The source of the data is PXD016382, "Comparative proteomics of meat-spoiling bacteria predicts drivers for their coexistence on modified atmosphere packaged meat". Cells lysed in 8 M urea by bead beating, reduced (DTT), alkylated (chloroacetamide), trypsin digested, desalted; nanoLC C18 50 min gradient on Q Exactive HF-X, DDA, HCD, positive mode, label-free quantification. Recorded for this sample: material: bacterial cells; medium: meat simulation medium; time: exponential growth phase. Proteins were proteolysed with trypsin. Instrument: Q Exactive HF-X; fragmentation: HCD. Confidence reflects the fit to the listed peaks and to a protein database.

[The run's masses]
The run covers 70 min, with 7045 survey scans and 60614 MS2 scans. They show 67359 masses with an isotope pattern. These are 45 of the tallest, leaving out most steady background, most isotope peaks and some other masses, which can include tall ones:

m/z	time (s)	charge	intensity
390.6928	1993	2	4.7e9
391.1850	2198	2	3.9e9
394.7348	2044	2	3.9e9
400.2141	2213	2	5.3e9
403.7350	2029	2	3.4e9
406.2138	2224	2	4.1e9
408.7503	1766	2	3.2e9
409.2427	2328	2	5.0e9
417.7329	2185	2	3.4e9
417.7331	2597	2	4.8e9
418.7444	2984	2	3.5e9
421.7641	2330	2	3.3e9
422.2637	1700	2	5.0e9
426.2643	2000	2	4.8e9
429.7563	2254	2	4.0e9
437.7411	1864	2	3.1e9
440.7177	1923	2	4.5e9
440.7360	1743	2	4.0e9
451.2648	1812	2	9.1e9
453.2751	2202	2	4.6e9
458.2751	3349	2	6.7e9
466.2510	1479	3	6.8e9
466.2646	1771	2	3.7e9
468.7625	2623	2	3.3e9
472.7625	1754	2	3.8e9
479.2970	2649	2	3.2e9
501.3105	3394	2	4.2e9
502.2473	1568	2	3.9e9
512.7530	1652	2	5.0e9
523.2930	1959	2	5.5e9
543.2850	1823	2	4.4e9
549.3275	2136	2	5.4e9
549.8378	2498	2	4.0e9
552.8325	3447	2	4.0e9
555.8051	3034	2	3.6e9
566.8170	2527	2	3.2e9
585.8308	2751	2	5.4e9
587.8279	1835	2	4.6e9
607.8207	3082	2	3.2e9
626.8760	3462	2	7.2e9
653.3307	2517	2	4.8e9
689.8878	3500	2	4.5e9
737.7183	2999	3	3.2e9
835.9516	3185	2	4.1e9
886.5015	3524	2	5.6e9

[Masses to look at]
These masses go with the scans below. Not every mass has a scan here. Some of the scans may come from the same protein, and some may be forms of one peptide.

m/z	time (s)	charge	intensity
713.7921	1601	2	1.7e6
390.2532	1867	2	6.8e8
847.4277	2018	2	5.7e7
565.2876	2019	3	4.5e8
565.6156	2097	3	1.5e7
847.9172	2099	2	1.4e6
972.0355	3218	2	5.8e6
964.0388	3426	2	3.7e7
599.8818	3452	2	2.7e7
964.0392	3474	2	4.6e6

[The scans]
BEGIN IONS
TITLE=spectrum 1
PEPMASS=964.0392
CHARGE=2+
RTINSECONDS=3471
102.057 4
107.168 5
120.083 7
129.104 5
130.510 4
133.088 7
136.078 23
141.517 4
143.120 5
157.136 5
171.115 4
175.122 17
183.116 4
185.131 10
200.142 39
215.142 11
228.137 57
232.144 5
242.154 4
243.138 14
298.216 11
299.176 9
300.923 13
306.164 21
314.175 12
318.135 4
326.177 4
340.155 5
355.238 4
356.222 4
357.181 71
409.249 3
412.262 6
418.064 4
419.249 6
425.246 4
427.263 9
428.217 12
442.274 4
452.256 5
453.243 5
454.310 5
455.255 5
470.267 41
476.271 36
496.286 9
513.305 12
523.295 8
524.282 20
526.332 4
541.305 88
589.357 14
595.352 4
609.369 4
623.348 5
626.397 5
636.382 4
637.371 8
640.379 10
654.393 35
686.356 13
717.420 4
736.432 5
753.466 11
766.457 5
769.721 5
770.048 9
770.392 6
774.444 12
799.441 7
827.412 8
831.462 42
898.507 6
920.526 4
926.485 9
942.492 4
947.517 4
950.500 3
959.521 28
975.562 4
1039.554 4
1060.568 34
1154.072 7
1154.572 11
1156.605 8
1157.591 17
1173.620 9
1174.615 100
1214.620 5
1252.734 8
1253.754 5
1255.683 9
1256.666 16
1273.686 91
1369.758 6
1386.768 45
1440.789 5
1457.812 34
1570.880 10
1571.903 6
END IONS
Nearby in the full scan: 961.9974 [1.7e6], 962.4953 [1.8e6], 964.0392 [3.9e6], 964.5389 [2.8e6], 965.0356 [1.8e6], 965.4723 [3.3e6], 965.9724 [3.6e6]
Peptide candidates:
1. NIELAIVNTQGGQIGIMR (99%)
Protein: ATP synthase epsilon chain (atpC, A0ABM9V4D5)
Peak annotations: 1174.615: y11 | 1273.686: y12 | 541.305: b5 | 357.181: b3 | 228.137: b2 | 1386.768: y13 | 831.462: y8 | 470.267: b4 | 200.142: a2 | 476.271: y4 | 654.393: b6 | 1457.812: y14 | 1060.568: y10 | 959.521: y9 | 306.164: y2 | 524.282: b5-NH3 | 1157.591: y11-NH3 | 175.122: y1 | 1256.666: y12-NH3 | 589.357: y5 | 243.138: internal-IE | 314.175: internal-ELA | 774.444: y7 | 215.142: internal-IE-CO | 298.216: internal-LAI | 753.466: b7 | 185.131: internal-LA | 1255.683: y12-H2O | 427.263: internal-IELA | 299.176: internal-GQI | 1156.605: y11-H2O | 523.295: b5-H2O | 898.507: y17-NH3++ | 419.249: y3 | 412.262: internal-QIGI | 157.136: internal-LA-CO | 1440.789: y14-NH3 | 736.432: b7-NH3 | 340.155: b3-NH3 | 453.243: b4-NH3 | 626.397: a6 | 143.120: internal-IG-CO | 452.256: b4-H2O | 717.420: y6 | 636.382: b6-H2O | 242.154: internal-QI | 102.057: imm. E | 356.222: internal-IEL | 942.492: y9-NH3 | 442.274: a4 | 171.115: internal-IG

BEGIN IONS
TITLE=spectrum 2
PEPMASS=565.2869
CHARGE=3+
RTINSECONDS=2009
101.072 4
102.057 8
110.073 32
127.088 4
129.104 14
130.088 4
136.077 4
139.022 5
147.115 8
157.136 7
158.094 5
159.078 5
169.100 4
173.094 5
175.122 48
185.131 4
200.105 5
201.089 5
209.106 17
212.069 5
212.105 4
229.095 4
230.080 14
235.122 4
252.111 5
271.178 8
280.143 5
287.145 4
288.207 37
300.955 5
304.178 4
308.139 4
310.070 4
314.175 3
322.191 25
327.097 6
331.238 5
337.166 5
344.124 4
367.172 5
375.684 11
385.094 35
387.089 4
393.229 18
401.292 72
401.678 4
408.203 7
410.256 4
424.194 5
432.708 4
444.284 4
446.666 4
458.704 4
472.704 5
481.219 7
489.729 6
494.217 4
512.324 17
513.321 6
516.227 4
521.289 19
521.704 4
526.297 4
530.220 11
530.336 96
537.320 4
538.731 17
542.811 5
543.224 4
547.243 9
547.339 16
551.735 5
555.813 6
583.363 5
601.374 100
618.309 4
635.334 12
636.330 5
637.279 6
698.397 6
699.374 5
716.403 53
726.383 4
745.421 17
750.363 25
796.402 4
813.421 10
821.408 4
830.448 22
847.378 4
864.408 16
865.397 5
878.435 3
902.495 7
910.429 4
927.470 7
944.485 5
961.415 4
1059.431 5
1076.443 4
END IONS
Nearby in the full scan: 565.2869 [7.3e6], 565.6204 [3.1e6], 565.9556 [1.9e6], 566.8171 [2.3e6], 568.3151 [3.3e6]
Peptide candidates:
1. IAHAQNDNNDAELLR (99%)
Protein: ATP synthase epsilon chain (atpC, A0ABM9V4D5)
Peak annotations: 601.374: y5 | 530.336: y4 | 401.292: y3 | 716.403: y6 | 175.122: y1 | 288.207: y2 | 110.073: imm. H | 322.191: b3 | 750.363: b7 | 830.448: y7 | 521.289: b5 | 393.229: b4 | 512.324: y4-H2O | 538.731: b10-NH3++ | 209.106: internal-AH | 864.408: b8 | 230.080: internal-ND | 635.334: b6 | 375.684: b7++ | 813.421: y7-NH3 | 547.243: b10++ | 102.057: imm. E | 271.178: y2-NH3 | 408.203: internal-AHAQ | 157.136: a2 | 481.219: b9-NH3++ | 927.470: y8-NH3 | 698.397: y6-H2O | 489.729: b9++ | 173.094: internal-AE-CO | 201.089: internal-AE | 367.172: b7-NH3++ | 158.094: y1-NH3 | 280.143: internal-AHA | 424.194: b8-NH3++ | 944.485: y8 | 337.166: internal-HAQ | 583.363: y5-H2O | 200.105: internal-AQ | 699.374: y6-NH3 | 847.378: b8-NH3 | 432.708: b8++ | 185.131: b2 | 229.095: internal-NN | 304.178: b3-H2O | 344.124: internal-NDN | 101.072: imm. Q | 618.309: b6-NH3 | 314.175: internal-AEL

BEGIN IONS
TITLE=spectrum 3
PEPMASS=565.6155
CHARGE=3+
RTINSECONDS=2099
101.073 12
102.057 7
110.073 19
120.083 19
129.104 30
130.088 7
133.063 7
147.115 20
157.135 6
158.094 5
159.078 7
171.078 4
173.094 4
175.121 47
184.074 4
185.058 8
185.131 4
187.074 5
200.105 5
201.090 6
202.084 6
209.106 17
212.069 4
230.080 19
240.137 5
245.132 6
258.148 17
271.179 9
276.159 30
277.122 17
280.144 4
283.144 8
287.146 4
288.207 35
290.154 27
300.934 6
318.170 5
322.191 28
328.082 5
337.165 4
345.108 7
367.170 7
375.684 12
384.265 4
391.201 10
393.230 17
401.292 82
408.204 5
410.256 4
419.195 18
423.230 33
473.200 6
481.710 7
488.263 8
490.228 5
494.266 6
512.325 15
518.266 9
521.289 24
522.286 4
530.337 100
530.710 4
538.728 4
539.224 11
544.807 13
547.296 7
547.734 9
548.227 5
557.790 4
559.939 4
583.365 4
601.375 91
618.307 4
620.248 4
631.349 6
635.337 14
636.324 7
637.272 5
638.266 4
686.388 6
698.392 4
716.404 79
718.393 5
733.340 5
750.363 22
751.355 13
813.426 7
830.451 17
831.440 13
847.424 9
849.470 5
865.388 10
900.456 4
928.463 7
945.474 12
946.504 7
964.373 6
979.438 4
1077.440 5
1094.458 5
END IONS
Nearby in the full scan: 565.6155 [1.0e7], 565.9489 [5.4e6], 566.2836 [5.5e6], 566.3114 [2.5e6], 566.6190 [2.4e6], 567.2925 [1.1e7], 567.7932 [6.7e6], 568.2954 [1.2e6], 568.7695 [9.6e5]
Against scan 2, this peptide measures about 0.99 Da heavier. The peaks in common include scan 2's b7++, y1, y2, y3, y4, y5, y6 and y7. Shifted by that mass, divided by the ion's charge: scan 2's b8 to 865.388, b10++ to 547.734, y8 to 945.474.
Peptide candidates:
1. IAHAQNDN[+0.9840]NDAELLR (90%)
2. IAHAQNDNN[+0.9840]DAELLR (5%)
These differ only in where the modification sits.
Protein: ATP synthase epsilon chain (atpC, A0ABM9V4D5)
Peak annotations (best match): 530.337: y4 | 601.375: y5 | 401.292: y3 | 716.404: y6 | 175.121: y1 | 288.207: y2 | 322.191: b3 | 521.289: b5 | 750.363: b7 | 110.073: imm. H | 230.080: internal-ND | 830.451: y7 | 393.230: b4 | 209.106: internal-AH | 512.325: y4-H2O | 635.337: b6 | 375.684: b7++ | 101.073: imm. Q | 945.474: y8 | 539.224: b10-NH3++ | 865.388: b8 | 547.734: b10++ | 271.179: y2-NH3 | 102.057: imm. E | 481.710: b9-NH3++ | 345.108: internal-NDN[+0.9840] | 367.170: b7-NH3++ | 813.426: y7-NH3 | 159.078: internal-DA-CO | 202.084: internal-ND-CO | 201.090: internal-AE | 157.135: a2 | 1077.440: b10-NH3 | 408.204: internal-AHAQ | 733.340: b7-NH3 | 1094.458: b10 | 318.170: b6++ | 200.105: internal-AQ | 158.094: y1-NH3 | 187.074: internal-DA | 979.438: b9 | 185.131: b2 | 384.265: y3-NH3 | 337.165: internal-HAQ | 538.728: b10-H2O++ | 280.144: internal-AHA | 618.307: b6-NH3 | 559.939: parent-NH3+++ | 698.392: y6-H2O | 583.365: y5-H2O | 173.094: internal-AE-CO

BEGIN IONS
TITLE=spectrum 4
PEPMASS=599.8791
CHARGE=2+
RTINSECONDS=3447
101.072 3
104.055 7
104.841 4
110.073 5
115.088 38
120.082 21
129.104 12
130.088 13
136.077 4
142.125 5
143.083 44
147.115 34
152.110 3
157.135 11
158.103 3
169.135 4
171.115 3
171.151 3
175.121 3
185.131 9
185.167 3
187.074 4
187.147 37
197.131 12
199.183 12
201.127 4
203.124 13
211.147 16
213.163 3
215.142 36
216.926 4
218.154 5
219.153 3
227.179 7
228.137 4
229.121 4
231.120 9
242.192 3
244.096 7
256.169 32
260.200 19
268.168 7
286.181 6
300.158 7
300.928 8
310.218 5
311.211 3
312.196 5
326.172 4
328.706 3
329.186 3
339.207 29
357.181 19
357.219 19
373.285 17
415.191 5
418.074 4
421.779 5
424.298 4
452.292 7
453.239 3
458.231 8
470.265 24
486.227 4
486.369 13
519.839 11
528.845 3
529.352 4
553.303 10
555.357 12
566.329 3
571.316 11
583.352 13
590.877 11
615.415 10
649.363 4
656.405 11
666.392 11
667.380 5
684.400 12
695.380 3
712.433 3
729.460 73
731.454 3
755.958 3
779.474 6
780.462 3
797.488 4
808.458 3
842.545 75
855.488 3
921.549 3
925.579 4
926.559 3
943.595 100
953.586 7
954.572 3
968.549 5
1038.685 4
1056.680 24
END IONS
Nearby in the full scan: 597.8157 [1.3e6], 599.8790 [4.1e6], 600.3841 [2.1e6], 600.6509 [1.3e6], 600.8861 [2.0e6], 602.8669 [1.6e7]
Peptide candidates:
1. AALTINELLIK (99%)
Protein: ATP synthase epsilon chain (atpC, A0ABM9V4D5)
Peak annotations: 943.595: y8 | 842.545: y7 | 729.460: y6 | 143.083: b2 | 115.088: a2 | 187.147: internal-LT-CO | 215.142: internal-LT | 147.115: y1 | 256.169: b3 | 339.207: b4-H2O | 1056.680: y9 | 470.265: internal-INEL | 260.200: y2 | 357.181: internal-INE | 357.219: b4 | 373.285: y3 | 130.088: y1-NH3 | 486.369: y4 | 129.104: y1-H2O | 197.131: internal-LT-H2O | 199.183: internal-LL-CO | 555.357: y10-H2O++ | 590.877: parent-H2O++ | 519.839: y9-H2O++ | 157.135: internal-AL-CO | 615.415: y5 | 185.131: internal-AL | 458.231: internal-TINE | 268.168: internal-ALT-H2O | 227.179: internal-LL | 452.292: b5-H2O | 244.096: internal-NE | 286.181: internal-ALT | 421.779: y7++ | 228.137: internal-IN | 925.579: y8-H2O | 695.380: b7-H2O | 242.192: y2-H2O | 329.186: internal-TIN | 926.559: y8-NH3 | 921.549: b9-H2O | 712.433: y6-NH3 | 528.845: y9++

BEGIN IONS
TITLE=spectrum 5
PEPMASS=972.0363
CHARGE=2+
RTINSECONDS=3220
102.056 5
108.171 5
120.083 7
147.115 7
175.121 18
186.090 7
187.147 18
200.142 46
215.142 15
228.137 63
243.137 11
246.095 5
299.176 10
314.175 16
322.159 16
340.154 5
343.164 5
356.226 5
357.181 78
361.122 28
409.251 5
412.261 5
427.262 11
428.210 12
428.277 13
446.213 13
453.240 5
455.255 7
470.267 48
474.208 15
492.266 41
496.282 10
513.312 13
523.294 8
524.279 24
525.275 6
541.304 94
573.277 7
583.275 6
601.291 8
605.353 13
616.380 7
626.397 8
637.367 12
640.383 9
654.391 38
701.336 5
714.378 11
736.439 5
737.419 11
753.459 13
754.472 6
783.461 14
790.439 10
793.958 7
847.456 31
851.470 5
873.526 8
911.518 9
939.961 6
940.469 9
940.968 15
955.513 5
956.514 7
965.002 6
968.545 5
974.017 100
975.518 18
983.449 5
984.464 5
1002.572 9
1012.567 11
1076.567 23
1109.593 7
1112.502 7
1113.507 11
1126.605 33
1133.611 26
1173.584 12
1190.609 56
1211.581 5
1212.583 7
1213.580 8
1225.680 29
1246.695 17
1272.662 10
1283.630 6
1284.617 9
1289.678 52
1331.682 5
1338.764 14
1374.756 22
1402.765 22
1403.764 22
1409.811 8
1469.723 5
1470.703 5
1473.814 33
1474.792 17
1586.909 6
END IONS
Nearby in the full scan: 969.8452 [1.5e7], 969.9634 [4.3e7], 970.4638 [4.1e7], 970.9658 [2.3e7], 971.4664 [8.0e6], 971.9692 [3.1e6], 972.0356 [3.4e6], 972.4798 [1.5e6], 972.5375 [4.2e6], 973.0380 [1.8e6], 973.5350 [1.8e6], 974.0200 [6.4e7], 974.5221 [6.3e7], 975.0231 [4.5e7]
Against scan 1, this peptide measures about 15.99 Da heavier. Shared peaks include scan 1's b2, b3, b4, b5, b6, b7 and y1. Shifted by that mass: that scan's y2 to 322.159, y4 to 492.266, y5 to 605.353, y7 to 790.439, y8 to 847.456.
Peptide candidates:
1. NIELAIVNTQGGQIGIM[+15.9949]R (99%)
Protein: ATP synthase epsilon chain (atpC, A0ABM9V4D5)
Peak annotations: 541.304: b5 | 357.181: b3 | 228.137: b2 | 1190.609: y11 | 1289.678: y12 | 470.267: b4 | 200.142: a2 | 492.266: y4 | 654.391: b6 | 1126.605: y11-CH4SO | 1473.814: y14 | 847.456: y8 | 1225.680: y12-CH4SO | 524.279: b5-NH3 | 1076.567: y10 | 1403.764: y13 isotope | 1402.765: y13 | 975.518: y9 | 175.121: y1 | 314.175: internal-ELA | 322.159: y2 | 215.142: internal-IE-CO | 1338.764: y13-CH4SO | 783.461: y8-CH4SO | 605.353: y5 | 753.459: b7 | 513.312: a5 | 637.367: b6-NH3 | 1173.584: y11-NH3 | 427.262: internal-IELA | 1012.567: y10-CH4SO | 243.137: internal-IE | 790.439: y7 | 299.176: internal-GQI | 1272.662: y12-NH3 | 911.518: y9-CH4SO | 1409.811: y14-CH4SO | 523.294: b5-H2O | 626.397: a6 | 186.090: internal-QG | 453.240: b4-NH3 | 340.154: b3-NH3 | 356.226: internal-IEL | 968.545: b9 | 736.439: b7-NH3 | 102.056: imm. E | 412.261: internal-QIGI

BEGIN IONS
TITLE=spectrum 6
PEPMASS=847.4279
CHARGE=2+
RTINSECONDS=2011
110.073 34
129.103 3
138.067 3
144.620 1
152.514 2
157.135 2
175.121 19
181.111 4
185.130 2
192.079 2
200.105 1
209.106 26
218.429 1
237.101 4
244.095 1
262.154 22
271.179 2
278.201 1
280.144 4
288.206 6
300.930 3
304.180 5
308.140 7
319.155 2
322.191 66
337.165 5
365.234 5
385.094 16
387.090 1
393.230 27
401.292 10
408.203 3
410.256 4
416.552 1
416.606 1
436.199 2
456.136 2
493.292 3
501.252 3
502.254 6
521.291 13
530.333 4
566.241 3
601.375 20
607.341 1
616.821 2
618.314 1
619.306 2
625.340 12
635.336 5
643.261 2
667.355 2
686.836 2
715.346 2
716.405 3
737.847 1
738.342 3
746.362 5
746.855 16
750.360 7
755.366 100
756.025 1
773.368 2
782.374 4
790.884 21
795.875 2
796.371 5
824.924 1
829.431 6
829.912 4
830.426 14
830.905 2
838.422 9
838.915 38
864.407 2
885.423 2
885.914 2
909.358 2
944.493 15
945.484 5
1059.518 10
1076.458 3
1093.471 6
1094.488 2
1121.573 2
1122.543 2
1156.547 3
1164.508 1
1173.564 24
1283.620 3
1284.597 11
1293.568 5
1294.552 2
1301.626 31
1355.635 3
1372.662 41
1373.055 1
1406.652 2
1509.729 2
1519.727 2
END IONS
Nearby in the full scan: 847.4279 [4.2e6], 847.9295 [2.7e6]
The same neutral mass as scan 2, in a different charge state and at about the same time. The peaks in common include that scan's b8, y1, y2, y3, y4, y5, y6 and y8.
Peptide candidates:
1. IAHAQNDNNDAELLR (99%)
Protein: ATP synthase epsilon chain (atpC, A0ABM9V4D5)
Peak annotations: 755.366: y13++ | 322.191: b3 | 1372.662: y12 | 838.915: parent-NH3++ | 110.073: imm. H | 1301.626: y11 | 393.230: b4 | 209.106: internal-AH | 1173.564: y10 | 790.884: y14++ | 601.375: y5 | 175.121: y1 | 746.855: y13-NH3++ | 944.493: y8 | 521.291: b5 | 1284.597: y11-NH3 | 1059.518: y9 | 401.292: y3 | 838.422: parent-H2O++ | 750.360: b7 | 288.206: y2 | 1093.471: b10 | 746.362: y13-H2O++ | 304.180: b3-H2O | 365.234: a4 | 1293.568: b12 | 635.336: b6 | 337.165: internal-HAQ | 530.333: y4 | 181.111: internal-AH-CO | 782.374: y14-NH3++ | 280.144: internal-AHA | 1283.620: y11-H2O | 1355.635: y12-NH3 | 1156.547: y10-NH3 | 493.292: a5 | 1076.458: b10-NH3 | 408.203: internal-AHAQ | 716.405: y6 | 686.836: y12++ | 1406.652: b13 | 1519.727: b14 | 1509.729: y13 | 864.407: b8 | 271.179: y2-NH3 | 185.130: b2 | 157.135: a2 | 1164.508: b11 | 200.105: internal-AQ | 607.341: a6 | 618.314: b6-NH3

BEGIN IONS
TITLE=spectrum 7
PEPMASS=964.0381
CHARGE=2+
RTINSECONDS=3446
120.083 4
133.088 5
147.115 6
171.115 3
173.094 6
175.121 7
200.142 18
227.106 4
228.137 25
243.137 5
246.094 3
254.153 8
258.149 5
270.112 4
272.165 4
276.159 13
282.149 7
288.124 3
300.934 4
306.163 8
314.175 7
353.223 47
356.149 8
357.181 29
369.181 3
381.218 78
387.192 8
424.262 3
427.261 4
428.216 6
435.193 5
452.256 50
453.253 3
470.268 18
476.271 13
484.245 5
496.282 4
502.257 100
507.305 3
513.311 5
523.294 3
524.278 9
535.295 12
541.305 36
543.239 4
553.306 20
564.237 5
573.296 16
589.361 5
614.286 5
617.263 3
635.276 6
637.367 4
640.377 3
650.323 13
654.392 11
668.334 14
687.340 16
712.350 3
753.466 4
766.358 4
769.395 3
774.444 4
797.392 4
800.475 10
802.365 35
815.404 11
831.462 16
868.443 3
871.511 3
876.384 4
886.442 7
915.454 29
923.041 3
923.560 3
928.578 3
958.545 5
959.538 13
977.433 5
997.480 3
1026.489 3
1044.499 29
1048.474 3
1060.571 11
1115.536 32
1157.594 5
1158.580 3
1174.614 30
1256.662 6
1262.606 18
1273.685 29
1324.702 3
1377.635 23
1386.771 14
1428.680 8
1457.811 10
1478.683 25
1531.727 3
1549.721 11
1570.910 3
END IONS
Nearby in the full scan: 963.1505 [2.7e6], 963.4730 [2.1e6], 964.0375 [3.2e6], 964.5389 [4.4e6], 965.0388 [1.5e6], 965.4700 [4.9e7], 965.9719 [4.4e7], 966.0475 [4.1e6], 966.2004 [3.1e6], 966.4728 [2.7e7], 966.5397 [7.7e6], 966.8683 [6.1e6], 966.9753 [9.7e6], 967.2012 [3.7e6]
Same precursor as scan 1 and at about the same time. The peaks in common include that scan's y5, y7, y8, y10, y11, y12, y13 and y14.
Peptide candidates:
1. NIELAIVNTQGGQIGIMR (99%)
Protein: ATP synthase epsilon chain (atpC, A0ABM9V4D5)
Peak annotations: 452.256: b4-H2O | 541.305: b5 | 1174.614: y11 | 1273.685: y12 | 357.181: b3 | 228.137: b2 | 470.268: b4 | 200.142: a2 | 831.462: y8 | 1386.771: y13 | 476.271: y4 | 654.392: b6 | 1060.571: y10 | 1457.811: y14 | 524.278: b5-NH3 | 306.163: y2 | 314.175: internal-ELA | 175.121: y1 | 1256.662: y12-NH3 | 1157.594: y11-NH3 | 589.361: y5 | 513.311: a5 | 753.466: b7 | 774.444: y7 | 637.367: b6-NH3 | 427.261: internal-IELA | 523.294: b5-H2O

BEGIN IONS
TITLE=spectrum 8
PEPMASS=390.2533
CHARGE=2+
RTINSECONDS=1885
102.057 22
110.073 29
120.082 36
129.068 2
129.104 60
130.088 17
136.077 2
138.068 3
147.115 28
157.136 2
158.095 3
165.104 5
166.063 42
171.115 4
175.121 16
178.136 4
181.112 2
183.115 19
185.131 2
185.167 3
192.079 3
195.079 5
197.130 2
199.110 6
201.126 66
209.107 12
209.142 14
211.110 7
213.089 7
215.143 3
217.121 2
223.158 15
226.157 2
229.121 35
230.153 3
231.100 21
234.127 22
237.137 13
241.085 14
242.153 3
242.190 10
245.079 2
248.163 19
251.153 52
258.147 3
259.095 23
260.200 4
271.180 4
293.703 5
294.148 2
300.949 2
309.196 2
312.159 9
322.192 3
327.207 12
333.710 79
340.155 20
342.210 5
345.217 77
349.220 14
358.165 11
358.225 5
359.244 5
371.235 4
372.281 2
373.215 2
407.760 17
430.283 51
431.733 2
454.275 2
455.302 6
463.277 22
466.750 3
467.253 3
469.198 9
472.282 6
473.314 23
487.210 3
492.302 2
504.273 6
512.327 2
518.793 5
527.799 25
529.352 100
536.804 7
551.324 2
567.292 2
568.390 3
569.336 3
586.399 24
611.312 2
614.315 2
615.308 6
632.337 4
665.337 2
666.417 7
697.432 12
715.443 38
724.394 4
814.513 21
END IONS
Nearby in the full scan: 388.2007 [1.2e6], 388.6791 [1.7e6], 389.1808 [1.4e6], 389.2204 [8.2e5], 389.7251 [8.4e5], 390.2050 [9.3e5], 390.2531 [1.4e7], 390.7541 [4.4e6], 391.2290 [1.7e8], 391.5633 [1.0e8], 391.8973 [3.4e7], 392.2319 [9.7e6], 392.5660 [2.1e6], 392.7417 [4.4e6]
Peptide candidates:
1. IHVAAIR (99%)
Protein: ATP synthase epsilon chain (atpC, A0ABM9V4D5)
Peak annotations: 529.352: y5 | 333.710: y6++ | 251.153: b2 | 430.283: y4 | 110.073: imm. H | 175.121: y1 | 223.158: a2 | 666.417: y6 | 359.244: y3 | 271.180: y2-NH3 | 242.153: internal-VAA | 158.095: y1-NH3 | 492.302: b5 | 512.327: y5-NH3
Probably mixed in: VEEVELKPTK (3+), giving 147.115: y1 | 229.121: b2 | 248.163: y2 | 345.217: y3 | 358.165: b3 | 473.314: y4 | 586.399: y5 | 715.443: y6 | 814.513: y7

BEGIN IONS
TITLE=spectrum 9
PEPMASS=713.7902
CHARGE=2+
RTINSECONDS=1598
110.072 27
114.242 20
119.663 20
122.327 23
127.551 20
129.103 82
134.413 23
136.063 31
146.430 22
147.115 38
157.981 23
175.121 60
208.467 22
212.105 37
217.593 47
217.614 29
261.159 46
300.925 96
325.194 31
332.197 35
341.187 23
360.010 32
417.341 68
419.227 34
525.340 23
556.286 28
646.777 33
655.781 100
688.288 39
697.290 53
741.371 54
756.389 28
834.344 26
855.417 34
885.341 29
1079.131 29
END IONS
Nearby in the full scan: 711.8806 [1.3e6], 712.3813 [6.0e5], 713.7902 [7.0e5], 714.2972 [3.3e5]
Peptide candidates: unknown

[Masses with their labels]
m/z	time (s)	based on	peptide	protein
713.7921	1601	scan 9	not assigned	-
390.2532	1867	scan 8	IHVAAIR	atpC
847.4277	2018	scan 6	IAHAQNDNNDAELLR	atpC
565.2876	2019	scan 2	IAHAQNDNNDAELLR	atpC
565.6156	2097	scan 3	IAHAQNDN[+0.9840]NDAELLR (site uncertain)	atpC
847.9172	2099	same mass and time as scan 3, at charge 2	IAHAQNDN[+0.9840]NDAELLR (site uncertain)	atpC
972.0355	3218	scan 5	NIELAIVNTQGGQIGIM[+15.9949]R	atpC
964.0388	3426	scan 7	NIELAIVNTQGGQIGIMR	atpC
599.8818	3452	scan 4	AALTINELLIK	atpC
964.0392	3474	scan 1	NIELAIVNTQGGQIGIMR	atpC

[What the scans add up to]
- Scans 1, 2, 3, 4, 5, 6, 7 and 8: 4 peptides of ATP synthase epsilon chain (atpC, A0ABM9V4D5). These scans cover residues 29-46, 53-63, 114-128 and 140-146 of its 149 residues.